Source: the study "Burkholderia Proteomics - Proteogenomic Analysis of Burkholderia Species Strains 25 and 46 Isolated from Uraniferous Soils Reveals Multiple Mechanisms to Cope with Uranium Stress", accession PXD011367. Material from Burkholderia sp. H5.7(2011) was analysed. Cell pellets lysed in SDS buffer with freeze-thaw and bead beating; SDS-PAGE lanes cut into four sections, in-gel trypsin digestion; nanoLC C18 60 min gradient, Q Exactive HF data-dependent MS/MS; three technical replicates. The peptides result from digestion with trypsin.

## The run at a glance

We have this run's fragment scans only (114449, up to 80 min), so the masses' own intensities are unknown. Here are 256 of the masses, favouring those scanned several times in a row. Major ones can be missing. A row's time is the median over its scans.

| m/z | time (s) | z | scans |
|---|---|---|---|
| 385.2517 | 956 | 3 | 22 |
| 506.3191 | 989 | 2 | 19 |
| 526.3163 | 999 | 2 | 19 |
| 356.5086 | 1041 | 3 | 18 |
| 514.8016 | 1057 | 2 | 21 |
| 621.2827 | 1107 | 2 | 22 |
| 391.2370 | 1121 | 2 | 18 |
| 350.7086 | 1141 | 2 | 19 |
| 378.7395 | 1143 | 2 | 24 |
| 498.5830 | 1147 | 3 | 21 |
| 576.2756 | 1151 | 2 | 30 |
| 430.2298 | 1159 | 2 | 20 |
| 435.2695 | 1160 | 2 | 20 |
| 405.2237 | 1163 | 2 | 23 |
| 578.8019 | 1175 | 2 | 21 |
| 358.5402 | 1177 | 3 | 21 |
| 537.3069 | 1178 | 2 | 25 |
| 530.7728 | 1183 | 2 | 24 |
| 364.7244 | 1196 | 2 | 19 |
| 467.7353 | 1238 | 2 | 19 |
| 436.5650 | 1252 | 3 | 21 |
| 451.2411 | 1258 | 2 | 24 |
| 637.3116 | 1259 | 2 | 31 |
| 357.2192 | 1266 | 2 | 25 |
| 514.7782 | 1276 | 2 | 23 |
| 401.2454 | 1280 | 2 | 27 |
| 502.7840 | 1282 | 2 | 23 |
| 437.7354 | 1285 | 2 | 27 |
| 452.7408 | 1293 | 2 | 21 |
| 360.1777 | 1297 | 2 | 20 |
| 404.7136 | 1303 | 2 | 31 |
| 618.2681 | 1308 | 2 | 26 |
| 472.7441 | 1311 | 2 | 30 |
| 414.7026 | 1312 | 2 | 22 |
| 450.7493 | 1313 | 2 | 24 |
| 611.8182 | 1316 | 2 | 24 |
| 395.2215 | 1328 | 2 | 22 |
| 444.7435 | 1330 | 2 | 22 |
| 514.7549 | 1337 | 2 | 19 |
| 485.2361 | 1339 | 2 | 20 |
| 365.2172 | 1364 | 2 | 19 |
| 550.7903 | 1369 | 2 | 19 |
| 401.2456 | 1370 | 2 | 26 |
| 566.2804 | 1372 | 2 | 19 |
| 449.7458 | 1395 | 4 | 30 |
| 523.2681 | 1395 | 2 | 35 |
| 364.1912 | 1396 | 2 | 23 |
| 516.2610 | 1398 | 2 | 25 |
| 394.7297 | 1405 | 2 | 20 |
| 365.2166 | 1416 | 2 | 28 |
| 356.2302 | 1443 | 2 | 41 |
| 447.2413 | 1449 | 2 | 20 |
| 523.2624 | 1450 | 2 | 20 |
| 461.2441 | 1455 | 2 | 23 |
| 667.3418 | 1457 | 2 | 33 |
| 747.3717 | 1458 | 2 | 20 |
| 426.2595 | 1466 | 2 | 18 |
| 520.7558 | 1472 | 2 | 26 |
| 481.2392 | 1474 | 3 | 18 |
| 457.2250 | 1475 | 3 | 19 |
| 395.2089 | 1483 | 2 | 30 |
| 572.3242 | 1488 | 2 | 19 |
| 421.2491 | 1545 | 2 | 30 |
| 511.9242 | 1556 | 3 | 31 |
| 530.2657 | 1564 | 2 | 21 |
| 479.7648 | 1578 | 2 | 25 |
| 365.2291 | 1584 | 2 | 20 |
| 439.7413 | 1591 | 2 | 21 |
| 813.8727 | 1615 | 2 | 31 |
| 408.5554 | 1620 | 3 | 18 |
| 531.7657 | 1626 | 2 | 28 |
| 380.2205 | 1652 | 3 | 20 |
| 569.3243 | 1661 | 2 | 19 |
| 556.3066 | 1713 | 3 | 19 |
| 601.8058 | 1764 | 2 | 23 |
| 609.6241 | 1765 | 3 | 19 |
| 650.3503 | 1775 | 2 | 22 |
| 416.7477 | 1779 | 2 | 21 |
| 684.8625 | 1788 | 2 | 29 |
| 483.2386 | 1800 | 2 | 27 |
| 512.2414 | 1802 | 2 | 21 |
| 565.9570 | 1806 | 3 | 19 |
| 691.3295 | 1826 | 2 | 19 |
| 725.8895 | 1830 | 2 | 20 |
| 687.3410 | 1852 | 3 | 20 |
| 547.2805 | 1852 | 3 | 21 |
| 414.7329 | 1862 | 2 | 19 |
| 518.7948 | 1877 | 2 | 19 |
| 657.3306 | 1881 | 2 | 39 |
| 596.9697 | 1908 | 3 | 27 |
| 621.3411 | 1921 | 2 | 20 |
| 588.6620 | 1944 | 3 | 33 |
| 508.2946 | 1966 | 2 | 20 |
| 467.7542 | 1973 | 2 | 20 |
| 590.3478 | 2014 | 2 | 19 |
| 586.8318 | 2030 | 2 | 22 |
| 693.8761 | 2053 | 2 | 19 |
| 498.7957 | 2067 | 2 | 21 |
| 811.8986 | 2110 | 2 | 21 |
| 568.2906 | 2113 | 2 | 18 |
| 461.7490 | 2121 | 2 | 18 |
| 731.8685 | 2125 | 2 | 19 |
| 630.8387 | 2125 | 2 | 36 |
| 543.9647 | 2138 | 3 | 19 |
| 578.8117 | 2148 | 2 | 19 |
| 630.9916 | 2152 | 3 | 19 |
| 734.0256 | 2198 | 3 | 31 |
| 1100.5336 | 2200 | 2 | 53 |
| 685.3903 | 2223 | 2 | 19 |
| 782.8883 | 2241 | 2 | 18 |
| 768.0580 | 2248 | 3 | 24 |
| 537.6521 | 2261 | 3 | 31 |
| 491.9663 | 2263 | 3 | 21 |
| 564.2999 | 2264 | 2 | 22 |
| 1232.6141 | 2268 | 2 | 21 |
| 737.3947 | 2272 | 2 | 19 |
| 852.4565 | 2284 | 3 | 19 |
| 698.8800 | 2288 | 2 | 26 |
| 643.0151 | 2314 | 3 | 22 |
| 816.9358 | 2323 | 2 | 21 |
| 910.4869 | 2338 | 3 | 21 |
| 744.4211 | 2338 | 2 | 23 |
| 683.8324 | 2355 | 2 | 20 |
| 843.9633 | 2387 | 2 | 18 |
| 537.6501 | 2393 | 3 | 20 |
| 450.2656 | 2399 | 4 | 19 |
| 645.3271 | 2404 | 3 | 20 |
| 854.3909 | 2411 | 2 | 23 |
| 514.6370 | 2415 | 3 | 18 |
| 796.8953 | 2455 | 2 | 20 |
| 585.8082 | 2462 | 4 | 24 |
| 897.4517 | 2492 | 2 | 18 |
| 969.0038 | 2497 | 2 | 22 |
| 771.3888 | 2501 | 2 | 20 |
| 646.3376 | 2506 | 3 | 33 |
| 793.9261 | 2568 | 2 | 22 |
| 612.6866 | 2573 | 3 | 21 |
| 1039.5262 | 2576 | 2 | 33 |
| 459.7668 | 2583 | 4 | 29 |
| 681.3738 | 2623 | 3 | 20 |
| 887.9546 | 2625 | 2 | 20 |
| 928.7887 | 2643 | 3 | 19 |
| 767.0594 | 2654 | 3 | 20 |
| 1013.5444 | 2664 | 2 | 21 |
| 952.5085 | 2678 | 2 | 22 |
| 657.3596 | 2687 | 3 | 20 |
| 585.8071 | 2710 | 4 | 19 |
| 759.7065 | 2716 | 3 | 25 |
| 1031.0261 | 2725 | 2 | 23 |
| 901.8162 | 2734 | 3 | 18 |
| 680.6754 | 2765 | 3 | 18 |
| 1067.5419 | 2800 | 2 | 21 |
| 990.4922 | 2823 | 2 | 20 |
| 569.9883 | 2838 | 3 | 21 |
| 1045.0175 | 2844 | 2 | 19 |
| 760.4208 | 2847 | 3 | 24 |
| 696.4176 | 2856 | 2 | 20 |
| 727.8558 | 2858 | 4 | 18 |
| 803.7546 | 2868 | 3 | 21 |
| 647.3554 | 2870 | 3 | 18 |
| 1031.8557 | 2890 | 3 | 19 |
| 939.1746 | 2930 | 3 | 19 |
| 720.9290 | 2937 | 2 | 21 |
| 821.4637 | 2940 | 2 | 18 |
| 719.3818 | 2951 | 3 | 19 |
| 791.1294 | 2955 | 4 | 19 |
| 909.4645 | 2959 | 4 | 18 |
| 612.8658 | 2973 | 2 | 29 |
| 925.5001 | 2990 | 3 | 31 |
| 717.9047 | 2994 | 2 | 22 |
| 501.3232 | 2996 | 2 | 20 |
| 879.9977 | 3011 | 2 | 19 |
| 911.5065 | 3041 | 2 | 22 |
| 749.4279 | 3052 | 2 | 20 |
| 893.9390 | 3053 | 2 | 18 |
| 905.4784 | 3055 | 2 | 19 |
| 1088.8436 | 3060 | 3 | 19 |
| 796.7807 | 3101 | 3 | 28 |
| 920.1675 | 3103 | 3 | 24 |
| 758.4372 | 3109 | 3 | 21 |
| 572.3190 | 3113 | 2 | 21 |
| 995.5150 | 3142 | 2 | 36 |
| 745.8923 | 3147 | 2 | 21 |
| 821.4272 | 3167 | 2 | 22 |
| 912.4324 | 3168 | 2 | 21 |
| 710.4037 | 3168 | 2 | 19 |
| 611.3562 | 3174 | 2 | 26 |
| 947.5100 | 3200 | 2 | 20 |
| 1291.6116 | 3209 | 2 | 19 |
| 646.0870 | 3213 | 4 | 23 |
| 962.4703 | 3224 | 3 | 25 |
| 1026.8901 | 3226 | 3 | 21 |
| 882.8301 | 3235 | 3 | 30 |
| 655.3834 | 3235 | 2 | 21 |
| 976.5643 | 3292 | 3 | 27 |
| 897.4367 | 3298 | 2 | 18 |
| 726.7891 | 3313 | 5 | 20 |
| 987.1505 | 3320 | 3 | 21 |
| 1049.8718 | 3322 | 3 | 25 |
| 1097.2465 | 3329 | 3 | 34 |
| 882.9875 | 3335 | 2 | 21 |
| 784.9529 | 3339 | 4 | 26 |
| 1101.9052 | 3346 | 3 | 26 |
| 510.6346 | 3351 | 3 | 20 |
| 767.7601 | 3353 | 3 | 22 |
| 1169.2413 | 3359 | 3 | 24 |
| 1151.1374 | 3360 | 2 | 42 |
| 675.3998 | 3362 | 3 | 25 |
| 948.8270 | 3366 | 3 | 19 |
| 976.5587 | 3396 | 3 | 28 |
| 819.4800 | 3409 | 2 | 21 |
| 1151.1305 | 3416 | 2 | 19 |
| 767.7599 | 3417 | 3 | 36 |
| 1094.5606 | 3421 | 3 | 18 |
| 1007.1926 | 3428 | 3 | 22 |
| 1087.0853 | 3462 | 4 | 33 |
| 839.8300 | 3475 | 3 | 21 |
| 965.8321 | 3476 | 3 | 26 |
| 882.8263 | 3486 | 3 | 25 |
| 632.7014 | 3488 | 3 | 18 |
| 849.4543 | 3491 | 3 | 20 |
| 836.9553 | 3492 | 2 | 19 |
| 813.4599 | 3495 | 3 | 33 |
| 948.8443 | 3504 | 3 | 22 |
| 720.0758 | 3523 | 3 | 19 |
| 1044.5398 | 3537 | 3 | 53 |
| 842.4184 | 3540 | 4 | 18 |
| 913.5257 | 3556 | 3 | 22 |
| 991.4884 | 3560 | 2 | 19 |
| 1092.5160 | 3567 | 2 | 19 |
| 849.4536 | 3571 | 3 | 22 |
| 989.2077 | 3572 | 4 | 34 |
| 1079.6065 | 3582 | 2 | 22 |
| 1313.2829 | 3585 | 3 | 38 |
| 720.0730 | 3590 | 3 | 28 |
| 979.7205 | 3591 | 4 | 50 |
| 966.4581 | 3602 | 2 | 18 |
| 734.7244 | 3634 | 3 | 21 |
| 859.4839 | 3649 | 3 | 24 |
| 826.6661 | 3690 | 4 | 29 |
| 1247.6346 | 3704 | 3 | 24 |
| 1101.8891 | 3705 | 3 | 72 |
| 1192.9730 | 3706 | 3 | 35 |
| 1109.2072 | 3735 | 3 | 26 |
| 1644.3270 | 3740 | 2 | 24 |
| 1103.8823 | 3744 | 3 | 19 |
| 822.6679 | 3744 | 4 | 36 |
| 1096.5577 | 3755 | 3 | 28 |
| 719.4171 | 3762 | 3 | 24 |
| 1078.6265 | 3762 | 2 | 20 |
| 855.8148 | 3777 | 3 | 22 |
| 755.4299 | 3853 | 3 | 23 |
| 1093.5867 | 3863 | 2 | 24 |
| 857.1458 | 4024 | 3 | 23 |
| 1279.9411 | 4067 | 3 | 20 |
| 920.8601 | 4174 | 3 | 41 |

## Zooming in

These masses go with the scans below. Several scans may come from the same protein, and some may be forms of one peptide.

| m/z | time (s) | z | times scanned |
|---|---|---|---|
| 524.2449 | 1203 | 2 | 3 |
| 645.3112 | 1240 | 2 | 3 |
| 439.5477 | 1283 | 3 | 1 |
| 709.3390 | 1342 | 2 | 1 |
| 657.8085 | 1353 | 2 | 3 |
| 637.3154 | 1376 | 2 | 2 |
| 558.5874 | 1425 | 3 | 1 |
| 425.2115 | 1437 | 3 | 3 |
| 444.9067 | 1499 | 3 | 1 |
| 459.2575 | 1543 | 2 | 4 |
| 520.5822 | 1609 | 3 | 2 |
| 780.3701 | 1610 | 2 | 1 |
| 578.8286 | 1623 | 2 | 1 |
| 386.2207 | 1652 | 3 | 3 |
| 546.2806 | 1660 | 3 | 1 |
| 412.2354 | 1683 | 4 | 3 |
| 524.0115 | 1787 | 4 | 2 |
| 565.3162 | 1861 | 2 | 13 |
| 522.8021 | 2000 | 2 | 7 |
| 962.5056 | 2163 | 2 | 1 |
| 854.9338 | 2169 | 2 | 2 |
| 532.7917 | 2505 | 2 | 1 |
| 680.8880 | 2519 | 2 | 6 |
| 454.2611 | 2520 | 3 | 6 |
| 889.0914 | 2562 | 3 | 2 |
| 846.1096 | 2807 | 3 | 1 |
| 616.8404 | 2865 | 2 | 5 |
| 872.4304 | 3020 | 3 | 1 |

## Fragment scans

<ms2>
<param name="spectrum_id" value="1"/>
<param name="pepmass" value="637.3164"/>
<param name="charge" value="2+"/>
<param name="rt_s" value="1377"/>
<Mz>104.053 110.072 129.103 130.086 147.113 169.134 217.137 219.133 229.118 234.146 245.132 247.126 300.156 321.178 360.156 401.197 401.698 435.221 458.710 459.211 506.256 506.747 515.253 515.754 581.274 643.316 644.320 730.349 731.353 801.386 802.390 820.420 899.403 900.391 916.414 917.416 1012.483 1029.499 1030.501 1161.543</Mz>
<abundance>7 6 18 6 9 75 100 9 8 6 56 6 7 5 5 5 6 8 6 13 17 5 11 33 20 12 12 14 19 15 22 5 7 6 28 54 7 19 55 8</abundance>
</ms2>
What each peak is: y1 +K at 147.113 | y2 +S at 234.146 | y3 +S at 321.178 | y4 +N at 435.221 | y5 +A at 506.256 | y6 +H at 643.316 | y7 +S at 730.349 | y8 +A at 801.386 | y8 2+ at 401.197 | y9 +D at 916.414 | y9 2+ at 458.710 | y10 +I at 1029.499 | y10 2+ at 515.253 | b2 +LM at 245.132 | y1-H2O at 129.103 | y1-NH3 at 130.086 | a2 at 217.137 | internal ID at 229.118 | internal IDA at 300.156 | internal MID at 360.156 | imm. M at 104.053 | imm. H at 110.072
Putative peptide: LMIDASHANSSK
Match confidence: 99%

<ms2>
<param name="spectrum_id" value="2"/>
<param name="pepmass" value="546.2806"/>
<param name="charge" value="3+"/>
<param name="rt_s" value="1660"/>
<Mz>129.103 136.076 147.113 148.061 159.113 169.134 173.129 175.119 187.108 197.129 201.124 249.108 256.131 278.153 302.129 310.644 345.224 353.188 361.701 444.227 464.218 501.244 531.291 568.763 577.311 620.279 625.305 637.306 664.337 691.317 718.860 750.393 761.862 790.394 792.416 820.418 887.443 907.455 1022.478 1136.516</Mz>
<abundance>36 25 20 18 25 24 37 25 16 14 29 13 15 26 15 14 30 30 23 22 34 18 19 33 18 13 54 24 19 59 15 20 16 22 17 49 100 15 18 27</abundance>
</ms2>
What each peak is: y1 +R at 175.119 | y3 +IG at 345.224 | y5 +AD at 531.291 | y6 +C[+57.0215] at 691.317 | y7 +V at 790.394 | y8 +P at 887.443 | y8 2+ at 444.227 | b5 at 637.306 | b6 +I at 750.393 | b5-NH3 at 620.279 | b5-NH3 2+ at 310.644
Putative peptide: KHENQIPVC[+57.0215]ADIGR
Match confidence: 99%

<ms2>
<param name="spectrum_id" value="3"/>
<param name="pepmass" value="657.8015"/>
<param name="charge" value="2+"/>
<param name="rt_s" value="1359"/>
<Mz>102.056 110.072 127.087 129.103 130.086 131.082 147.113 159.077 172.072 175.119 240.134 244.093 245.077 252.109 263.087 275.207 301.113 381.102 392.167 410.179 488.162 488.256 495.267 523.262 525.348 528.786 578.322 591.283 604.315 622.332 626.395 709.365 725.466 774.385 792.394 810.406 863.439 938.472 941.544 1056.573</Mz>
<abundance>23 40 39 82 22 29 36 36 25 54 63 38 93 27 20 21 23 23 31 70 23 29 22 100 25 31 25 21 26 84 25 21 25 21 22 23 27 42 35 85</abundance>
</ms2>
What each peak is: y2 +ED at 263.087 | b3 +GGH at 252.109 | b5 +SA at 410.179 | b6 +I at 523.262 | b7 +V at 622.332 | b8 +S at 709.365 | b9 +T at 810.406 | b11 +AG at 938.472 | b13 2+ +NE at 591.283 | y2-H2O at 245.077 | y5-NH3 at 488.162 | b5-H2O at 392.167 | b7-H2O at 604.315 | b9-H2O at 792.394 | b10-H2O at 863.439 | a6 at 495.267 | internal SA-CO at 131.082 | internal SA at 159.077 | internal GN at 172.072 | internal NE at 244.093 | internal GNE at 301.113 | imm. E at 102.056 | imm. H at 110.072
Putative peptide: GGHSAIVSTAGNED
Match confidence: 99%

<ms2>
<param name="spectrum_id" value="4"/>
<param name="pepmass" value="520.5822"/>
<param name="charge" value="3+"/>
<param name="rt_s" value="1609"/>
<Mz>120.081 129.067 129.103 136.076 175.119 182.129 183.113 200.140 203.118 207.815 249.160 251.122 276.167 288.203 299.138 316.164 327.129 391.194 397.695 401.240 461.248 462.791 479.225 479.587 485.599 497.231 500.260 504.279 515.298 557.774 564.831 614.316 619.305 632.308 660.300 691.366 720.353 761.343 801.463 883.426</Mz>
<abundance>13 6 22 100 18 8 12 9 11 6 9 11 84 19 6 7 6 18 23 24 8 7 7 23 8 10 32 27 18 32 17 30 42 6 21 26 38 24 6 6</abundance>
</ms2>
What each peak is: y1 +R at 175.119 | y2 +T at 276.167 | y3 +D at 391.194 | y4 +L at 504.279 | y5 +D at 619.305 | y6 +T at 720.353 | b5-NH3 at 660.300 | imm. Y at 136.076
Putative peptide: QQKEYYTDLDTR
Match confidence: 99%

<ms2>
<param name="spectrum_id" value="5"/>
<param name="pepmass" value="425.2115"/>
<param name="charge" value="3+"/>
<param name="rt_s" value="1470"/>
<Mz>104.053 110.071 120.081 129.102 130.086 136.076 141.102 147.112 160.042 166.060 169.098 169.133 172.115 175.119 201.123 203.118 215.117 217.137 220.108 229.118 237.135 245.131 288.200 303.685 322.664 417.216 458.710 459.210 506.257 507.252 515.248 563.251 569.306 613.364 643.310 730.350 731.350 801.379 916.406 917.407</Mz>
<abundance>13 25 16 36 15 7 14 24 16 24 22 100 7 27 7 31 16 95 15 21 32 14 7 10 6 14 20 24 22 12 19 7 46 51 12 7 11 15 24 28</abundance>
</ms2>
The same neutral mass as scan 1, in a different charge state, but 2 min later. Shared peaks include that scan's y1, y5, y6, y7, y8, y9, y9 2+ and y10 2+.
What each peak is: y1 +K at 147.112 | y5 at 506.257 | y6 +H at 643.310 | y7 +S at 730.350 | y8 +A at 801.379 | y9 +D at 916.406 | y9 2+ at 458.710 | y10 2+ +I at 515.248 | b2 +LM at 245.131 | y1-H2O at 129.102 | y1-NH3 at 130.086 | a2 at 217.137 | imm. M at 104.053 | imm. H at 110.071 | y9 iso1 at 917.407
Putative peptide: LMIDASHANSSK
Match confidence: 99%

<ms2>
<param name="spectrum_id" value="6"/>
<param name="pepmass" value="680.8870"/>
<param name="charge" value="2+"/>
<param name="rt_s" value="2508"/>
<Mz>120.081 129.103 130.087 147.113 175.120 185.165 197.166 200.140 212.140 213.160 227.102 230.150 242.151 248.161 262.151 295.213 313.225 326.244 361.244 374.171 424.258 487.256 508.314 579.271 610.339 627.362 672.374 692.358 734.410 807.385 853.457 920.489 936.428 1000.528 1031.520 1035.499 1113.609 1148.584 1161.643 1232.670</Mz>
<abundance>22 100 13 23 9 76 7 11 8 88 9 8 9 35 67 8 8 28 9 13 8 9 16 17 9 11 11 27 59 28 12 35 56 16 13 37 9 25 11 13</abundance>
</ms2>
What each peak is: y1 +K at 147.113 | y2 +T at 248.161 | y3 +L at 361.244 | y4 +F at 508.314 | y6 +PE at 734.410 | y7 +W at 920.489 | y9 +LQ at 1161.643 | y10 +A at 1232.670 | b2 +KA at 200.140 | b3 +L at 313.225 | b5 +QW at 627.362 | b7 +PE at 853.457 | b8 +F at 1000.528 | b9 +L at 1113.609 | y1-H2O at 129.103 | y1-NH3 at 130.087 | y2-H2O at 230.150 | y8-NH3 at 1031.520 | b3-H2O at 295.213 | b4-NH3 at 424.258 | b5-NH3 at 610.339 | precursor-NH3 2+ at 672.374 | internal PEF at 374.171 | internal PEFL at 487.256 | imm. F at 120.081
Putative peptide: KALQWPEFLTK
Match confidence: 99%
Probably mixed in: VLLVEDLTTDSR/2 at m/z 680.87, with y1 at 175.120 | b2 at 213.160 | y2 at 262.151 | b3 at 326.244 | y5 at 579.271 | y6 at 692.358 | y7 at 807.385 | y8 at 936.428 | y9 at 1035.499 | y10 at 1148.584

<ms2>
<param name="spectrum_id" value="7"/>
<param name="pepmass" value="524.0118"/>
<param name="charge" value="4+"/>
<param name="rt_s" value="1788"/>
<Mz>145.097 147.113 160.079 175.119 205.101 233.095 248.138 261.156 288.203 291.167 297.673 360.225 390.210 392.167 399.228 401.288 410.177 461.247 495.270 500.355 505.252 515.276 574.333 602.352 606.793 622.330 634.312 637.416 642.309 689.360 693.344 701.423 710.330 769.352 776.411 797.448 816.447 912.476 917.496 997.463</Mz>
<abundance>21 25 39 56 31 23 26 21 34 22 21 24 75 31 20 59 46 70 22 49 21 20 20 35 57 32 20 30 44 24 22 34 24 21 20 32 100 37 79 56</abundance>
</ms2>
What each peak is: y1 +R at 175.119 | y2 +L at 288.203 | y3 +I at 401.288 | y4 +V at 500.355 | y5 +H at 637.416 | y6 +C[+57.0215] at 797.448 | y6 2+ at 399.228 | y7 +D at 912.476 | y10 2+ +GNE at 606.793 | y11 2+ +A at 642.309 | b5 at 410.177 | b7 +IV at 622.330 | b5-H2O at 392.167 | b6-H2O at 505.252
Putative peptide: GGHSAIVSTAGNEDC[+57.0215]HVILR
Match confidence: 99%
Probably mixed in: MTDVEIVGGK/2 at m/z 524.77, with y1 at 147.113 | b2 at 233.095 | y3 at 261.156 | y4 at 360.225 | y6 at 602.352 | y7 at 701.423 | y8 at 816.447 | y9 at 917.496

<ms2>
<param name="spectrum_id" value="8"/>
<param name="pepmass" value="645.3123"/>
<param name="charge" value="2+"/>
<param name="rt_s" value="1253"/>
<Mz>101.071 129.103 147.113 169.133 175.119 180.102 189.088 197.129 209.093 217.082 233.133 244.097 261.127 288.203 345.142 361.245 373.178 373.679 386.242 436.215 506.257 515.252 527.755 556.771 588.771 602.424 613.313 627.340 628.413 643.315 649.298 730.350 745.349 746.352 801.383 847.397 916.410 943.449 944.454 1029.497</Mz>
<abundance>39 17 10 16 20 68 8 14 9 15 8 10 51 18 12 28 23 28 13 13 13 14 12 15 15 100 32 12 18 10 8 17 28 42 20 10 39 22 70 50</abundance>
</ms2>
Against scan 1, the neutral mass is about 15.99 Da heavier. The peaks in common include that scan's y1, y5, y6, y7, y8, y9, y10 and y10 2+. Moved by the same mass: scan 1's b2 to 261.127.
What each peak is: y1 +K at 147.113 | y5 at 506.257 | y6 +H at 643.315 | y7 +S at 730.350 | y8 +A at 801.383 | y9 +D at 916.410 | y10 +I at 1029.497 | y10 2+ at 515.252 | y11 2+ +M[+15.9949] at 588.771 | b2 +LM[+15.9949] at 261.127 | y1-H2O at 129.103 | y11-CH4SO 2+ at 556.771 | b2-CH4SO at 197.129 | a2 at 233.133 | precursor-CH4SO 2+ at 613.313
Putative peptide: LM[+15.9949]IDASHANSSK
Match confidence: 99%

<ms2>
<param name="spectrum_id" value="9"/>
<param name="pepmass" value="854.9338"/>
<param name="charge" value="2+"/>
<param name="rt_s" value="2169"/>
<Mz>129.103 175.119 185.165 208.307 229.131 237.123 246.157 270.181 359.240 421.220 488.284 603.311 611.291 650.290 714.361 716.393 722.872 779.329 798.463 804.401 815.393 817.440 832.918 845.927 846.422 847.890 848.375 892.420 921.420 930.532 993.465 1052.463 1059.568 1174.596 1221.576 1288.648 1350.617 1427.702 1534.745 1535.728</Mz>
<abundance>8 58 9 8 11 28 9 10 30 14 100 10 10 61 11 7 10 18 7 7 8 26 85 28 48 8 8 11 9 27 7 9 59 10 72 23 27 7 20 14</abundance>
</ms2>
What each peak is: y1 +R at 175.119 | y2 +A at 246.157 | y3 +I at 359.240 | y4 +E at 488.284 | y5 +D at 603.311 | y6 +L at 716.393 | y7 +T at 817.440 | y8 +I at 930.532 | y9 +E at 1059.568 | y10 +D at 1174.596 | y11 +N at 1288.648 | y12 2+ +R at 722.872 | y13 2+ +Y at 804.401 | b3 +TYR at 421.220 | b5 +ND at 650.290 | b6 +E at 779.329 | b7 +I at 892.420 | b8 +T at 993.465 | b10 +LD at 1221.576 | b10 2+ at 611.291 | b11 +E at 1350.617 | b13 +IA at 1534.745 | y2-NH3 at 229.131 | y12-NH3 at 1427.702 | y12-NH3 2+ at 714.361 | a2 at 237.123 | precursor-H2O 2+ at 845.927 | precursor-NH3 2+ at 846.422
Putative peptide: TYRNDEITLDEIAR
Match confidence: 99%

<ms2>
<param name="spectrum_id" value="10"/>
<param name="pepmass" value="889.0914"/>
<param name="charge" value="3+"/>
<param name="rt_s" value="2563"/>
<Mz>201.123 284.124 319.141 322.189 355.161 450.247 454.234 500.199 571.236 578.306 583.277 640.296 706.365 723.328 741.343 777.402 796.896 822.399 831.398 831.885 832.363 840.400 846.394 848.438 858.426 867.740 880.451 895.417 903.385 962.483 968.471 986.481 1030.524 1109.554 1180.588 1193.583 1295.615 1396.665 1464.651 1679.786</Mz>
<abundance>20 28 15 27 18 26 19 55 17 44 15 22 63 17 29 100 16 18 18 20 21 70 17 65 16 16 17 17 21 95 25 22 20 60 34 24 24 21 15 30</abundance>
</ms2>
What each peak is: y2 +FR at 322.189 | y3 +Q at 450.247 | y4 +Q at 578.306 | y5 +Q at 706.365 | y6 +A at 777.402 | y7 +A at 848.438 | y8 +N at 962.483 | y9 +F at 1109.554 | y10 +A at 1180.588 | y11 +D at 1295.615 | y12 +T at 1396.665 | y15 +PGE at 1679.786 | y15 2+ at 840.400 | b2 +TV at 201.123 | b9 at 858.426 | b10 +Q at 986.481 | y15-NH3 2+ at 831.885 | y16-H2O 2+ at 895.417 | b4-H2O at 355.161 | b5-H2O at 454.234 | b6-H2O at 583.277 | b7-H2O at 640.296 | b8-H2O at 741.343 | b10-H2O at 968.471 | internal PGE at 284.124 | internal PGETD at 500.199 | internal PGETDA at 571.236
Putative peptide: TVDGVEGTVQPGETDAFNAAQQQFR
Match confidence: 99%

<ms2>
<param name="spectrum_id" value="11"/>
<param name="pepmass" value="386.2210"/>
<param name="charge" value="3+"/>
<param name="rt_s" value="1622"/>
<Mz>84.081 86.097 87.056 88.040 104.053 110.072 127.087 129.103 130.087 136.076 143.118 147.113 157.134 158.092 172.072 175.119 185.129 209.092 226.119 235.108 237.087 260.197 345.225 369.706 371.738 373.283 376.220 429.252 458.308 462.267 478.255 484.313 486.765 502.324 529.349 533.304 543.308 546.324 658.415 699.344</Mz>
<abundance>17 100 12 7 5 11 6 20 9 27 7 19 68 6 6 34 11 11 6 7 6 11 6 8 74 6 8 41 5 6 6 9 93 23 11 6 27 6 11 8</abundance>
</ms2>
What each peak is: y1 +R at 175.119 | y3 +AV at 345.225 | y4 +L at 458.308 | y5 +A at 529.349 | y7 2+ +GR at 371.738 | y8 2+ +D at 429.252 | y9 2+ +D at 486.765 | y10 2+ +L at 543.308 | b2 +AL at 185.129 | b7 at 699.344 | y1-NH3 at 158.092 | y9-NH3 2+ at 478.255 | a2 at 157.134 | imm. L/I at 86.097 | imm. D at 88.040
Putative peptide: ALDDGRALAVR
Match confidence: 99%

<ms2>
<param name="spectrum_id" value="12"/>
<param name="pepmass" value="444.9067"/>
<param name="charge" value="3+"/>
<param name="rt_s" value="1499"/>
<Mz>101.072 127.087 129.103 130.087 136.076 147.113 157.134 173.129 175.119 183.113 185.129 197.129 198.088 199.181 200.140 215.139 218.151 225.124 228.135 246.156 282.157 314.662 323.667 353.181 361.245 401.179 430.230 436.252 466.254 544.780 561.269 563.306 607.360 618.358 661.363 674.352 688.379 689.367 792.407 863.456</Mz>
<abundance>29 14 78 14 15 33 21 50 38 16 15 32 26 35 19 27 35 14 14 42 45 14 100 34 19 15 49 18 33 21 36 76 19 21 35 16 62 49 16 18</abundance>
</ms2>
What each peak is: y1 +R at 175.119 | y3 +PH[+57.0215] at 466.254 | y4 +P at 563.306 | y4 2+ at 282.157 | y7 +GAT at 792.407 | y8 +A at 863.456 | b2-H2O at 225.124 | b3-H2O at 353.181 | a2 at 215.139 | internal VAG at 228.135 | imm. Q at 101.072
Putative peptide: ELQVAGATPPH[+57.0215]R
Match confidence: 40%
Competing matches: other (60%)

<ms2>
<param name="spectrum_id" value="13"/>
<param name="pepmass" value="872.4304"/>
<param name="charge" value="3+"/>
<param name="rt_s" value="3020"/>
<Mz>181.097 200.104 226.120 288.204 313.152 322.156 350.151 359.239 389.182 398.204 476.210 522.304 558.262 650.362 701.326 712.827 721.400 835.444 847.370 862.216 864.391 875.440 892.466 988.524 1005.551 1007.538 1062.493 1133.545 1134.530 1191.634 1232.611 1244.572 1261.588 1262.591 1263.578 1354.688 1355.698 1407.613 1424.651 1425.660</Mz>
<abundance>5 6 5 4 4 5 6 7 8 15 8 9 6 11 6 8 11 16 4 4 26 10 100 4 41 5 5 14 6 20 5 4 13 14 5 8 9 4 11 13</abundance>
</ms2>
What each peak is: y2 +LR at 288.204 | y3 +A at 359.239 | y4 +Y at 522.304 | y5 +Q at 650.362 | y6 +A at 721.400 | y7 +N at 835.444 | y8 +G at 892.466 | y9 +L at 1005.551 | y10 +W at 1191.634 | y11 +Y at 1354.688 | b3 +YPQ at 389.182 | b4 +S at 476.210 | b7 +PYQ at 864.391 | b9 +PT at 1062.493 | b11 +AQ at 1261.588 | b12 +Y at 1424.651 | y8-NH3 at 875.440 | y9-NH3 at 988.524 | b7-NH3 at 847.370 | b11-NH3 at 1244.572 | b12-NH3 at 1407.613 | internal AQ at 200.104 | internal PQ at 226.120 | internal PQS at 313.152 | internal YW-CO at 322.156 | internal YW at 350.151 | internal QPTA at 398.204 | internal PQSPYQ at 701.326 | b11 iso1 at 1262.591 | y11 iso1 at 1355.698 | b12 iso1 at 1425.660
Putative peptide: YPQSPYQPTAQYWLGNAQYALR
Match confidence: 98%

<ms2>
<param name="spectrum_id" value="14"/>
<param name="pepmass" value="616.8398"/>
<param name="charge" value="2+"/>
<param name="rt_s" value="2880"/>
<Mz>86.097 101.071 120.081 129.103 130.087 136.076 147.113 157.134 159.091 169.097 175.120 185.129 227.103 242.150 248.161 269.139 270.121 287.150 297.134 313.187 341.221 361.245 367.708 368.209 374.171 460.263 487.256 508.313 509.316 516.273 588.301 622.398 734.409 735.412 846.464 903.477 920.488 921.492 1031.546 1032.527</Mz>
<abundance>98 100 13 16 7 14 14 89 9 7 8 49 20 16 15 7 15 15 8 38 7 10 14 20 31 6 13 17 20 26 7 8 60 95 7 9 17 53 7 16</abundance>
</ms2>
Against scan 6, this peptide measures about 128.09 Da lighter. The peaks in common include scan 6's y1, y2, y3, y4, y6 and y7. Moved by the same mass: scan 6's b3 to 185.129 (b2 here).
What each peak is: y1 +K at 147.113 | y2 +T at 248.161 | y3 +L at 361.245 | y4 +F at 508.313 | y6 +PE at 734.409 | y6 2+ at 367.708 | y7 +W at 920.488 | b2 +AL at 185.129 | b3 +Q at 313.187 | y1-H2O at 129.103 | y1-NH3 at 130.087 | a2 at 157.134 | internal PE at 227.103 | internal LQ at 242.150 | internal PEF at 374.171 | internal PEFL at 487.256 | internal PEFLT at 588.301 | imm. L/I at 86.097 | imm. Q at 101.071 | imm. F at 120.081 | imm. W at 159.091
Putative peptide: ALQWPEFLTK
Match confidence: 99%

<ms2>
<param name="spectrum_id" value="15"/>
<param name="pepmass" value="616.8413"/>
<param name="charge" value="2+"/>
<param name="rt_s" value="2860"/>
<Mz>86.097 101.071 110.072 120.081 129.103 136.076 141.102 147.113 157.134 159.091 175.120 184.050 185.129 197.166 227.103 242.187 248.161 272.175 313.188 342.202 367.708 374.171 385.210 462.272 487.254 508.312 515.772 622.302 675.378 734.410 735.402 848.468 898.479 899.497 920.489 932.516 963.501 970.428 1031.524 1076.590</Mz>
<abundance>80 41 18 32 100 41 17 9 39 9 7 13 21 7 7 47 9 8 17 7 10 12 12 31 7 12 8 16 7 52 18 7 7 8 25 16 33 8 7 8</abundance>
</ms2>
Same precursor as scan 14 and at about the same time. Shared peaks include that scan's b2, b3, y1, y2, y4, y6, y6 2+ and y7.
What each peak is: y1 +K at 147.113 | y2 +T at 248.161 | y4 +FL at 508.312 | y6 +PE at 734.410 | y6 2+ at 367.708 | y7 +W at 920.489 | b2 +AL at 185.129 | b3 +Q at 313.188 | y1-H2O at 129.103 | y8-NH3 at 1031.524 | y8-H2O 2+ at 515.772 | a2 at 157.134 | internal PEF at 374.171 | internal PEFL at 487.254 | imm. L/I at 86.097 | imm. Q at 101.071 | imm. F at 120.081 | imm. W at 159.091
Putative peptide: ALQWPEFLTK
Match confidence: 99%

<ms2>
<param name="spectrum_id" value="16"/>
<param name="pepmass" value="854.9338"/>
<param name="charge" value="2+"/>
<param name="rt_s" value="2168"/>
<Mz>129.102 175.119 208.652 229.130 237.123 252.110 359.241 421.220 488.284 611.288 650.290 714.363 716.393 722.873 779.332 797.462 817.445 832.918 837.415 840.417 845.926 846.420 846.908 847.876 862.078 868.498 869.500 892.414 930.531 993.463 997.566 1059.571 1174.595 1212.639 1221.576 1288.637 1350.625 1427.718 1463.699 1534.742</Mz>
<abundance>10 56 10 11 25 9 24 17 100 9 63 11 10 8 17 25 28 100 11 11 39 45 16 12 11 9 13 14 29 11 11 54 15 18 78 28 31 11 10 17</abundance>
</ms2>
Same precursor as scan 9 and at about the same time. Shared peaks include that scan's y4, y6, y7, y8, y9, y10, y11 and y12 2+.
What each peak is: y1 +R at 175.119 | y3 +IA at 359.241 | y4 +E at 488.284 | y6 +LD at 716.393 | y7 +T at 817.445 | y8 +I at 930.531 | y9 +E at 1059.571 | y10 +D at 1174.595 | y11 +N at 1288.637 | y12 2+ +R at 722.873 | b3 +TYR at 421.220 | b5 +ND at 650.290 | b6 +E at 779.332 | b7 +I at 892.414 | b8 +T at 993.463 | b10 +LD at 1221.576 | b10 2+ at 611.288 | b11 +E at 1350.625 | b12 +I at 1463.699 | b13 +A at 1534.742 | y2-NH3 at 229.130 | y12-NH3 at 1427.718 | y12-NH3 2+ at 714.363 | a2 at 237.123 | precursor-H2O 2+ at 845.926 | precursor-NH3 2+ at 846.420
Putative peptide: TYRNDEITLDEIAR
Match confidence: 99%

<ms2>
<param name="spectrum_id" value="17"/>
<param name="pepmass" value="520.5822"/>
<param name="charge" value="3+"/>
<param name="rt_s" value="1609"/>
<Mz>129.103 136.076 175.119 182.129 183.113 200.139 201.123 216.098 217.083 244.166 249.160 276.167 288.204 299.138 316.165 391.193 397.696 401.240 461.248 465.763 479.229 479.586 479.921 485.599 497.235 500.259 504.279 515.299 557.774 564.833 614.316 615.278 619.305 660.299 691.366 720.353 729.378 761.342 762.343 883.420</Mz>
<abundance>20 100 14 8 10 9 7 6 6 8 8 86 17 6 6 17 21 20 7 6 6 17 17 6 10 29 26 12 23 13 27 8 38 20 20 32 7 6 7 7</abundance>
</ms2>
Same precursor as scan 4 and at about the same time. The peaks in common include scan 4's y1, y2, y3, y4, y5 and y6.
What each peak is: y1 +R at 175.119 | y2 +T at 276.167 | y3 +D at 391.193 | y4 +L at 504.279 | y5 +D at 619.305 | y6 +T at 720.353 | y7 +Y at 883.420 | b4-NH3 at 497.235 | b5-NH3 at 660.299 | internal TD at 217.083 | imm. Y at 136.076
Putative peptide: QQKEYYTDLDTR
Match confidence: 99%

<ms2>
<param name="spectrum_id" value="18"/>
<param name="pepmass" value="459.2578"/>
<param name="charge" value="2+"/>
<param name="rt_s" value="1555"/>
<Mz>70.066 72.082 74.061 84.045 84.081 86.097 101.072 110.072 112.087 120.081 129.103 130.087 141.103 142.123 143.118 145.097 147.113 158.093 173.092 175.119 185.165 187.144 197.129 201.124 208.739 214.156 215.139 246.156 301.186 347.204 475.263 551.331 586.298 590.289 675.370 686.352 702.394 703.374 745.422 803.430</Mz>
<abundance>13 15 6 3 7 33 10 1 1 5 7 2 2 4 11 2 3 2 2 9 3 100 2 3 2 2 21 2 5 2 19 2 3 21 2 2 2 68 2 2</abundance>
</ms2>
What each peak is: y1 +R at 175.119 | y2 +A at 246.156 | y3 +T at 347.204 | y4 +Q at 475.263 | y5 +D at 590.289 | y6 +L at 703.374 | b2 +TI at 215.139 | y1-NH3 at 158.093 | y6-NH3 at 686.352 | b2-H2O at 197.129 | a1 at 74.061 | a2 at 187.144 | internal TA-CO at 145.097 | internal TA at 173.092 | imm. Q-NH3 at 84.045 | imm. L/I at 86.097 | imm. Q at 101.072 | imm. R-NH3 at 112.087
Putative peptide: TILDQTAR
Match confidence: 99%

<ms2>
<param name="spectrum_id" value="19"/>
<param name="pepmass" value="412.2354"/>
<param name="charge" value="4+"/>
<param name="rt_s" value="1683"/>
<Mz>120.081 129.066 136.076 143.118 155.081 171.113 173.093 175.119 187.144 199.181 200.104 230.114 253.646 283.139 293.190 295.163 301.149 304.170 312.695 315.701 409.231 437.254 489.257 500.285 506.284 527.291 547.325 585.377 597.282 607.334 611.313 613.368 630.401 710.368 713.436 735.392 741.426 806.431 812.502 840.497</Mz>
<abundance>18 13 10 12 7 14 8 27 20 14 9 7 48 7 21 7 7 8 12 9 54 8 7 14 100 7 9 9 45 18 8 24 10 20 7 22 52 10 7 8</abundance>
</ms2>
What each peak is: y1 +R at 175.119 | y3 +PH at 409.231 | y4 +P at 506.284 | y4 2+ at 253.646 | y5 +T at 607.334 | y5 2+ at 304.170 | y7 +GA at 735.392 | y8 +A at 806.431 | b4 at 500.285 | b5 +L at 613.368 | b6 +Q at 741.426 | b7 +V at 840.497 | y4-NH3 at 489.257 | y5-H2O 2+ at 295.163 | a2 at 187.144 | a5 at 585.377 | a6 at 713.436 | a7 at 812.502 | internal AG at 129.066 | internal VA-CO at 143.118 | internal AT-H2O at 155.081 | internal VA at 171.113 | internal AT at 173.093 | internal AGA at 200.104 | internal GAT at 230.114 | internal AGAT at 301.149 | internal RELQ at 527.291
Putative peptide: TLRELQVAGATPPHR
Match confidence: 99%

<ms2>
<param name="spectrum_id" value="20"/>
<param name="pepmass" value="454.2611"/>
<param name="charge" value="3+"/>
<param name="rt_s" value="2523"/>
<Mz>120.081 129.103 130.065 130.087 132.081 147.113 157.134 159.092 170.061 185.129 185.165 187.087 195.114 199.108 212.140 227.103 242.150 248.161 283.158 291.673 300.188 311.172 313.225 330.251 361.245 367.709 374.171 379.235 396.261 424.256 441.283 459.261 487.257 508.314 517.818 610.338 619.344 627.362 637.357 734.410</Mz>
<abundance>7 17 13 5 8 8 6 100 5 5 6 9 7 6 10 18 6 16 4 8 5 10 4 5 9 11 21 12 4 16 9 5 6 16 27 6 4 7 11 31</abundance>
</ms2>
The same neutral mass as scan 6, in a different charge state and at about the same time. The peaks in common include scan 6's b3, b5, y1, y2, y3, y4 and y6.
What each peak is: y1 +K at 147.113 | y2 +T at 248.161 | y3 +L at 361.245 | y4 +F at 508.314 | y5 +E at 637.357 | y6 +P at 734.410 | y6 2+ at 367.709 | b3 +KAL at 313.225 | b4 +Q at 441.283 | b5 +W at 627.362 | y1-H2O at 129.103 | y1-NH3 at 130.087 | y5-H2O at 619.344 | b4-NH3 at 424.256 | b4-H2O 2+ at 212.140 | b5-NH3 at 610.338 | internal AL-CO at 157.134 | internal AL at 185.129 | internal PE-CO at 199.108 | internal PE at 227.103 | internal LQ at 242.150 | internal PEF at 374.171 | internal PEFL at 487.257 | imm. F at 120.081 | imm. W at 159.092
Putative peptide: KALQWPEFLTK
Match confidence: 99%

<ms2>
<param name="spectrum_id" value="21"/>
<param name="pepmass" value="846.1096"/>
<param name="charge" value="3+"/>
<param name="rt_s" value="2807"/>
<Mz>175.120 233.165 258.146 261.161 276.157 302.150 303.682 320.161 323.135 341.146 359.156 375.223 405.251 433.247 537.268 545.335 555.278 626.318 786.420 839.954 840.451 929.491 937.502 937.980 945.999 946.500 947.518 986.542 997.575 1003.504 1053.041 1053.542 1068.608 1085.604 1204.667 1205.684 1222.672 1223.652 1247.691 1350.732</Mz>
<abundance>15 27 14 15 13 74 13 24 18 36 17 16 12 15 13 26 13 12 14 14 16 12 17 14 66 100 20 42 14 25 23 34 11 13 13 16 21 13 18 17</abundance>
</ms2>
What each peak is: y2 +EK at 276.157 | y3 +V at 375.223 | y5 +GL at 545.335 | y11 at 1247.691 | b3 +ETQ at 359.156 | y2-H2O at 258.146 | y8-NH3 at 929.491 | y18-H2O 2+ at 937.980 | b3-H2O at 341.146 | b5-H2O at 555.278 | b6-H2O at 626.318
Putative peptide: ETQLTAATTSDAVSTLETK[+43.0058]GLVEK
Match confidence: 35%
Competing matches: other (65%)

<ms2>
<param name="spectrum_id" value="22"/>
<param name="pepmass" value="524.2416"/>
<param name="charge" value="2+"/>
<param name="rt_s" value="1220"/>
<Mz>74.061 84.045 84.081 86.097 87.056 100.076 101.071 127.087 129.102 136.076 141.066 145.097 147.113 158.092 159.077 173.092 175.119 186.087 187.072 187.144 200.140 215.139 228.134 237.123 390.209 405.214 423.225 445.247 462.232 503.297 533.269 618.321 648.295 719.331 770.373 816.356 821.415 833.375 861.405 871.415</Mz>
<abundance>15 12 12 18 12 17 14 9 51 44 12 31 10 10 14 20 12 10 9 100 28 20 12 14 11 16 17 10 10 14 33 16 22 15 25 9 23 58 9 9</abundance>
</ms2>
What each peak is: y1 +R at 175.119 | y3 +TN at 390.209 | y4 +L at 503.297 | y5 +D at 618.321 | y7 +NE at 861.405 | b2 +GE at 187.072 | y1-NH3 at 158.092 | a2 at 159.077 | imm. T at 74.061 | imm. E-H2O at 84.045 | imm. L/I at 86.097 | imm. N at 87.056
Putative peptide: GENEDLTNR
Match confidence: 90%

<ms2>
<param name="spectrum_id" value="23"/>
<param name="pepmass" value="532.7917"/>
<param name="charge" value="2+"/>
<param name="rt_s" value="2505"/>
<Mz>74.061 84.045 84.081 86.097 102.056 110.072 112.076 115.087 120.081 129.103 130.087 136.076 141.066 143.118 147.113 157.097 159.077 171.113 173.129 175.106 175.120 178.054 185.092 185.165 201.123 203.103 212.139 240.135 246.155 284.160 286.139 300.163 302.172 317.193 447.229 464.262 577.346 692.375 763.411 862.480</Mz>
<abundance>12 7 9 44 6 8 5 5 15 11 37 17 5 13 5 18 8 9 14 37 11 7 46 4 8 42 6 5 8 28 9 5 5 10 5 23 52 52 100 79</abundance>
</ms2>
What each peak is: y1 +R at 175.120 | y2 +A at 246.155 | y3 +A at 317.193 | y4 +F at 464.262 | y5 +L at 577.346 | y6 +D at 692.375 | y7 +A at 763.411 | y8 +V at 862.480 | b2 +TT at 203.103 | b3 +V at 302.172 | b2-H2O at 185.092 | b3-H2O at 284.160 | a1 at 74.061 | a2 at 175.106 | internal VA-CO at 143.118 | internal VA at 171.113 | internal TV-CO at 173.129 | internal TV at 201.123 | internal VAD at 286.139 | imm. L/I at 86.097 | imm. F at 120.081
Putative peptide: TTVADLFAAR
Match confidence: 99%

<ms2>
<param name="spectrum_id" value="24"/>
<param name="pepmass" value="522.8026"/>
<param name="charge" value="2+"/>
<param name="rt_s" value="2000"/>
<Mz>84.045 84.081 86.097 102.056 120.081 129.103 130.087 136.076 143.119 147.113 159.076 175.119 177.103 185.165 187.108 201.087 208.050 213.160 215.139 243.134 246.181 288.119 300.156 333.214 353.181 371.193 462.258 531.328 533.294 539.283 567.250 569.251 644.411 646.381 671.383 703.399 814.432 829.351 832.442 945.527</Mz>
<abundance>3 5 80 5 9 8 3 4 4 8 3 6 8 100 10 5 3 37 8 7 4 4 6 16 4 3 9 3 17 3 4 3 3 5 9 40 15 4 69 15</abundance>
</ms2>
What each peak is: y1 +K at 147.113 | y2 +V at 246.181 | y3 +S at 333.214 | y4 +E at 462.258 | y5 +A at 533.294 | y6 +L at 646.381 | y7 +G at 703.399 | y8 +E at 832.442 | y9 +L at 945.527 | b2 +VL at 213.160 | y1-H2O at 129.103 | y1-NH3 at 130.087 | y8-H2O at 814.432 | a2 at 185.165 | internal SV at 187.108 | internal AE at 201.087 | internal LE-CO at 215.139 | internal LE at 243.134 | internal AES at 288.119 | internal LEG at 300.156 | internal EGLA at 371.193 | imm. E-H2O at 84.045 | imm. K-NH3 at 84.081 | imm. L/I at 86.097 | imm. E at 102.056
Putative peptide: VLEGLAESVK
Match confidence: 99%

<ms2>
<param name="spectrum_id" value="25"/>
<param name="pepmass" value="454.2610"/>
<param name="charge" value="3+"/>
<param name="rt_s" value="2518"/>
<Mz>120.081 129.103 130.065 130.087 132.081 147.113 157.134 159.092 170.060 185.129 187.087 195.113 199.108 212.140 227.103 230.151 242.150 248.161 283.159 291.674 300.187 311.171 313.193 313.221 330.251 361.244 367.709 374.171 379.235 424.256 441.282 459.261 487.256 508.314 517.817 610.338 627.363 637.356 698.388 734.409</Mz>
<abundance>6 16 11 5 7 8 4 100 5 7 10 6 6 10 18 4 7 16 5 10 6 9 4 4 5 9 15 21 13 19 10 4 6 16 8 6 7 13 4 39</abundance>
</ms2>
Same precursor as scan 20 and at about the same time. The peaks in common include that scan's b5, y1, y2, y3, y4, y5, y6 and y6 2+.
What each peak is: y1 +K at 147.113 | y2 +T at 248.161 | y3 +L at 361.244 | y4 +F at 508.314 | y5 +E at 637.356 | y6 +P at 734.409 | y6 2+ at 367.709 | b3 +KAL at 313.221 | b4 +Q at 441.282 | b5 +W at 627.363 | y1-H2O at 129.103 | y1-NH3 at 130.087 | y2-H2O at 230.151 | b4-NH3 at 424.256 | b4-H2O 2+ at 212.140 | b5-NH3 at 610.338 | internal AL-CO at 157.134 | internal AL at 185.129 | internal PE-CO at 199.108 | internal PE at 227.103 | internal LQ at 242.150 | internal PEF at 374.171 | internal PEFL at 487.256 | imm. F at 120.081 | imm. W at 159.092
Putative peptide: KALQWPEFLTK
Match confidence: 99%

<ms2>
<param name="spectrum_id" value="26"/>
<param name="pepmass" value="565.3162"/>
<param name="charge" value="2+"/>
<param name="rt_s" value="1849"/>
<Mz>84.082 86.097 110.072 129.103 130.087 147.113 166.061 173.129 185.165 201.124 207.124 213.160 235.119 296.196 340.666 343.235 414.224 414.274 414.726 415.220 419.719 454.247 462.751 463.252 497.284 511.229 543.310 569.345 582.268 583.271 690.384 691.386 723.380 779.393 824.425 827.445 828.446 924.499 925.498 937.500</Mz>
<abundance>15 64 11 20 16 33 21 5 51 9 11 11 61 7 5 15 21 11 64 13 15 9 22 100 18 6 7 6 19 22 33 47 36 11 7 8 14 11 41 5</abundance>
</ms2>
What each peak is: none made
Putative peptide: no reliable match

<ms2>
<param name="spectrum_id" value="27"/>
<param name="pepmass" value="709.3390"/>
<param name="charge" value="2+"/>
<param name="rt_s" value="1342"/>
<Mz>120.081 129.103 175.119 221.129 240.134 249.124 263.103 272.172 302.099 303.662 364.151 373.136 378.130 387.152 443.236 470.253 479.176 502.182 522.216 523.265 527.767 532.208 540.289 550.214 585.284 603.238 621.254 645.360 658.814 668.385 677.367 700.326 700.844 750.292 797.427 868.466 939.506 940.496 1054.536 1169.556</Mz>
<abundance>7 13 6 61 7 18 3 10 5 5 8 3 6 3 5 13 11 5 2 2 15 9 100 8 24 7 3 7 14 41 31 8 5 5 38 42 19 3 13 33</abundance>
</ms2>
What each peak is: y1 +R at 175.119 | y2 +P at 272.172 | y4 +GN at 443.236 | y5 +P at 540.289 | y6 +K at 668.385 | y7 +E at 797.427 | y8 +A at 868.466 | y9 +A at 939.506 | y9 2+ at 470.253 | y10 +D at 1054.536 | y10 2+ at 527.767 | y11 +D at 1169.556 | y11 2+ at 585.284 | y12 2+ +F at 658.814 | b2 +TF at 249.124 | b3 +D at 364.151 | b4 +D at 479.176 | b5 +A at 550.214 | b6 +A at 621.254 | b7 +E at 750.292 | y5-NH3 at 523.265 | b5-H2O at 532.208 | b6-H2O at 603.238 | a2 at 221.129 | precursor-H2O 2+ at 700.326 | internal FD at 263.103 | internal DDA at 302.099 | internal DDAA at 373.136 | internal FDD at 378.130 | internal DAAE at 387.152 | imm. F at 120.081
Putative peptide: TFDDAAEKPGNPR
Match confidence: 99%

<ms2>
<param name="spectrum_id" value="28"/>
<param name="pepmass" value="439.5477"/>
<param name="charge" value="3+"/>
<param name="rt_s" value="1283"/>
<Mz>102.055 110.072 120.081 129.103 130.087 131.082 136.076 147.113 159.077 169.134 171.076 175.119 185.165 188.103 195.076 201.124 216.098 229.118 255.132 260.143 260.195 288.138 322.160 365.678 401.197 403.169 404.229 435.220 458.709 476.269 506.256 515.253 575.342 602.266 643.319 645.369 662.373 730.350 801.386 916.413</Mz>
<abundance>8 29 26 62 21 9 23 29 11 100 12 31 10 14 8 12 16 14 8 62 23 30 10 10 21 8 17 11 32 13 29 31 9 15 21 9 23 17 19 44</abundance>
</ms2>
Relative to scan 1, this peptide measures about 43.00 Da heavier. Recurring here: scan 1's y5, y6, y7, y8, y8 2+, y9, y9 2+ and y10 2+. Shifted by that mass: that scan's b2 to 288.138.
What each peak is: y1 +K at 147.113 | y4 +NSS at 435.220 | y5 +A at 506.256 | y6 +H at 643.319 | y6 2+ at 322.160 | y7 +S at 730.350 | y7 2+ at 365.678 | y8 +A at 801.386 | y8 2+ at 401.197 | y9 +D at 916.413 | y9 2+ at 458.709 | y10 2+ +I at 515.253 | b2 +[+43.0058]-LM at 288.138 | y1-NH3 at 130.087 | a1 at 129.103 | a2 at 260.143 | internal AS-CO at 131.082 | internal AS at 159.077 | internal ID-CO at 201.124 | internal ID at 229.118 | imm. H at 110.072
Putative peptide: [+43.0058]-LMIDASHANSSK
Match confidence: 70%
Competing matches: other (30%)

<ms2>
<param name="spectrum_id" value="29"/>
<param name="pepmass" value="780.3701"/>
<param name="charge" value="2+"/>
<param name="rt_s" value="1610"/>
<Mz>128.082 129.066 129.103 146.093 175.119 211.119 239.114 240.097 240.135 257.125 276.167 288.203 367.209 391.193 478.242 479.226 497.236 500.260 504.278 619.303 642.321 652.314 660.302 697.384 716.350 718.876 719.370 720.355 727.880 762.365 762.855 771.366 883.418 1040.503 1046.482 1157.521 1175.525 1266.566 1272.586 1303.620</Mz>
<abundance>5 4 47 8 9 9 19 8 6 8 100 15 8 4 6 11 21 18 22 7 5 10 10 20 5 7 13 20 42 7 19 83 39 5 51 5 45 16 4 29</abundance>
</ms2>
The same neutral mass as scan 4, at another charge and at about the same time. Shared peaks include that scan's y1, y2, y3, y4, y5 and y6.
What each peak is: y1 +R at 175.119 | y2 +T at 276.167 | y3 +D at 391.193 | y4 +L at 504.278 | y5 +D at 619.303 | y6 +T at 720.355 | y7 +Y at 883.418 | y8 +Y at 1046.482 | y9 +E at 1175.525 | y10 +K at 1303.620 | y10 2+ at 652.314 | y11 2+ +Q at 716.350 | b2 +QQ at 257.125 | y9-H2O at 1157.521 | b2-H2O at 239.114 | b2-NH3 at 240.097 | b3-H2O at 367.209 | b4-NH3 at 497.236 | b5-NH3 at 660.302 | b10-H2O at 1266.566 | precursor-H2O 2+ at 771.366
Putative peptide: QQKEYYTDLDTR
Match confidence: 99%

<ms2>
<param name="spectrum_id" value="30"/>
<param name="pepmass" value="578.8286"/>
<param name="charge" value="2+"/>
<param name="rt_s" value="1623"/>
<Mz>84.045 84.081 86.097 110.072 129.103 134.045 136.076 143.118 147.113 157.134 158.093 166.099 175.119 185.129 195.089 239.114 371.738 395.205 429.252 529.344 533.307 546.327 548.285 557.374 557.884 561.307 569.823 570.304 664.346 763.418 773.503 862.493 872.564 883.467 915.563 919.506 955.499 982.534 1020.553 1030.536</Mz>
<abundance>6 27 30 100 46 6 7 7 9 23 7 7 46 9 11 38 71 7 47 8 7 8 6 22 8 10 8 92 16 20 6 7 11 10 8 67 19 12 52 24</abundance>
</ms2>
Same neutral mass as scan 11, at another charge and at about the same time. The peaks in common include scan 11's b2, y1, y5, y7 2+ and y8 2+.
What each peak is: y1 +R at 175.119 | y5 at 529.344 | y7 2+ +GR at 371.738 | y8 2+ +D at 429.252 | b2 +AL at 185.129 | b9 at 883.467 | b10 +V at 982.534 | y1-NH3 at 158.093 | y9-NH3 at 955.499 | a2 at 157.134 | precursor-H2O 2+ at 569.823 | imm. L/I at 86.097
Putative peptide: ALDDGRALAVR
Match confidence: 99%

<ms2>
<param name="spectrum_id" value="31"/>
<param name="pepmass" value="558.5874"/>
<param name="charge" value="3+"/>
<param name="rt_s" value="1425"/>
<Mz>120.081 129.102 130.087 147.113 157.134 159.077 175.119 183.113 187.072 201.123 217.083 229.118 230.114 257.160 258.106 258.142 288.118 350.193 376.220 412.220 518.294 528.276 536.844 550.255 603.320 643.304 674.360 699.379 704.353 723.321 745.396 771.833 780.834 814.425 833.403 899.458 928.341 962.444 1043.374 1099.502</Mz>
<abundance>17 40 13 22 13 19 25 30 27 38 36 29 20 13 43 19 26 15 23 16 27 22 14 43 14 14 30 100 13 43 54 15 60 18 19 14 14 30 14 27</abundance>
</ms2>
What each peak is: none made
Putative peptide: no confident match

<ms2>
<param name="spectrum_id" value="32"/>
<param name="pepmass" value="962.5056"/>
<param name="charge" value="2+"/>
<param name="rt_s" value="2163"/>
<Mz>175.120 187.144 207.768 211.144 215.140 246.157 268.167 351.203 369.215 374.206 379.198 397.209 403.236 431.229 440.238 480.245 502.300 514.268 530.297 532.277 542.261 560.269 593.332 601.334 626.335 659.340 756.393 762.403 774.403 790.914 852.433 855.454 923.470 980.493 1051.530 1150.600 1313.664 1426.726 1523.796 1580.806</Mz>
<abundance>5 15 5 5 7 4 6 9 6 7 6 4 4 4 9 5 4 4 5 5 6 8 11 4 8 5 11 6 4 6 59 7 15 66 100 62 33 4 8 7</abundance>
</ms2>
What each peak is: y1 +R at 175.120 | y2 +A at 246.157 | y4 +GH at 440.238 | y6 +SV at 626.335 | y8 +PE at 852.433 | y9 +A at 923.470 | y10 +G at 980.493 | y11 +A at 1051.530 | y12 +V at 1150.600 | y13 +Y at 1313.664 | y15 +PL at 1523.796 | y15 2+ at 762.403 | y16 2+ +G at 790.914 | b2 +TI at 215.140 | b7 at 774.403 | b5-H2O at 480.245 | b6-H2O at 593.332 | b7-H2O at 756.393 | a2 at 187.144 | internal PL at 211.144 | internal GPL at 268.167 | internal PLY at 374.206 | internal IEGP at 397.209 | internal GPLY at 431.229 | internal PLYVAG at 601.334
Putative peptide: TIEGPLYVAGAPESVGHAR
Match confidence: 99%

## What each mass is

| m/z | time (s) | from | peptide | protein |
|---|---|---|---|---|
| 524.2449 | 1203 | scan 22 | GENEDLTNR | cpoB |
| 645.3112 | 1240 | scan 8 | LM[+15.9949]IDASHANSSK | Phospho-2-dehydro-3-deoxyheptonate aldolase (A0A2S8J2N8) |
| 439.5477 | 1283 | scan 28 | [+43.0058]-LMIDASHANSSK (uncertain) | Phospho-2-dehydro-3-deoxyheptonate aldolase (A0A2S8J2N8), if the peptide is right |
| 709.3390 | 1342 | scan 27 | TFDDAAEKPGNPR | catechol 1,2-dioxygenase (A0A346ARQ5) |
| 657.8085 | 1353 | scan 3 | GGHSAIVSTAGNED | Phospho-2-dehydro-3-deoxyheptonate aldolase (A0A2S8J2N8) |
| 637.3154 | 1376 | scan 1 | LMIDASHANSSK | Phospho-2-dehydro-3-deoxyheptonate aldolase (A0A2S8J2N8) |
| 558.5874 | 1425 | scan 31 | unassigned | - |
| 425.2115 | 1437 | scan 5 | LMIDASHANSSK | Phospho-2-dehydro-3-deoxyheptonate aldolase (A0A2S8J2N8) |
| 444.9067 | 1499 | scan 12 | ELQVAGATPPH[+57.0215]R (only a guess) | MarR family transcriptional regulator (A0A124UD14), if the peptide is right |
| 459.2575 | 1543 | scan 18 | TILDQTAR | cpoB |
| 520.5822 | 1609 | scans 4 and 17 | QQKEYYTDLDTR | cpoB |
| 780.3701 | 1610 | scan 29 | QQKEYYTDLDTR | cpoB |
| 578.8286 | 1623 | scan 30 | ALDDGRALAVR | MarR family transcriptional regulator (A0A124UD14) |
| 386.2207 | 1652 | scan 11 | ALDDGRALAVR | MarR family transcriptional regulator (A0A124UD14) |
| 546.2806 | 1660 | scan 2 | KHENQIPVC[+57.0215]ADIGR | Phospho-2-dehydro-3-deoxyheptonate aldolase (A0A2S8J2N8) |
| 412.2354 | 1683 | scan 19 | TLRELQVAGATPPHR | MarR family transcriptional regulator (A0A124UD14) |
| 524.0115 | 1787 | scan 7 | GGHSAIVSTAGNEDC[+57.0215]HVILR | Phospho-2-dehydro-3-deoxyheptonate aldolase (A0A2S8J2N8) |
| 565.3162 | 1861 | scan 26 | unassigned | - |
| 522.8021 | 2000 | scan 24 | VLEGLAESVK | Phospho-2-dehydro-3-deoxyheptonate aldolase (A0A2S8J2N8) |
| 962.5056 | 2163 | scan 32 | TIEGPLYVAGAPESVGHAR | catechol 1,2-dioxygenase (A0A346ARQ5) |
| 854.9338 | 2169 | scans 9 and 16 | TYRNDEITLDEIAR | Aminodeoxychorismate/anthranilate synthase component II (A0AAQ0F633) |
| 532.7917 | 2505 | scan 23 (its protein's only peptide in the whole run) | TTVADLFAAR | coaE (rests on one peptide) |
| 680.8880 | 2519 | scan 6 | KALQWPEFLTK | MarR family transcriptional regulator (A0A124UD14) |
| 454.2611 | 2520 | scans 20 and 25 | KALQWPEFLTK | MarR family transcriptional regulator (A0A124UD14) |
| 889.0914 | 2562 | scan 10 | TVDGVEGTVQPGETDAFNAAQQQFR | cpoB |
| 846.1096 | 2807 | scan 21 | ETQLTAATTSDAVSTLETK[+43.0058]GLVEK (only a guess) | MarR family transcriptional regulator (A0A124UD14), if the peptide is right |
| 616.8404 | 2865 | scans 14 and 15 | ALQWPEFLTK | MarR family transcriptional regulator (A0A124UD14) |
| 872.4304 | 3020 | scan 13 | YPQSPYQPTAQYWLGNAQYALR | a variant or close relative of cpoB |

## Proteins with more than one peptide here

- Scans 1, 2, 3, 5, 7, 8 and 24: 5 peptides of Phospho-2-dehydro-3-deoxyheptonate aldolase (C5615_03345, A0A2S8J2N8, Burkholderia cepacia). These scans cover residues 216-235, 263-288 and 338-347 of its 357 residues. Scan 28 may belong here too.
- Scans 4, 10, 13, 17, 18, 22 and 29: 5 peptides of Cell division coordinator CpoB (cpoB, A0ABD4E4B5, Burkholderia ubonensis) or of its close relatives.
- Scans 6, 11, 14, 15, 19, 20, 25 and 30: 4 peptides of MarR family transcriptional regulator (WM16_28085, A0A124UD14, Burkholderia ubonensis). These scans cover residues 90-100, 111-121 and 141-155 of its 214 residues. Scans 12 and 21 may belong here too.
- Scans 27 and 32: 2 peptides of catechol 1,2-dioxygenase (A0A346ARQ5, Burkholderia cepacia). These scans cover residues 12-24 and 97-115 of its 300 residues.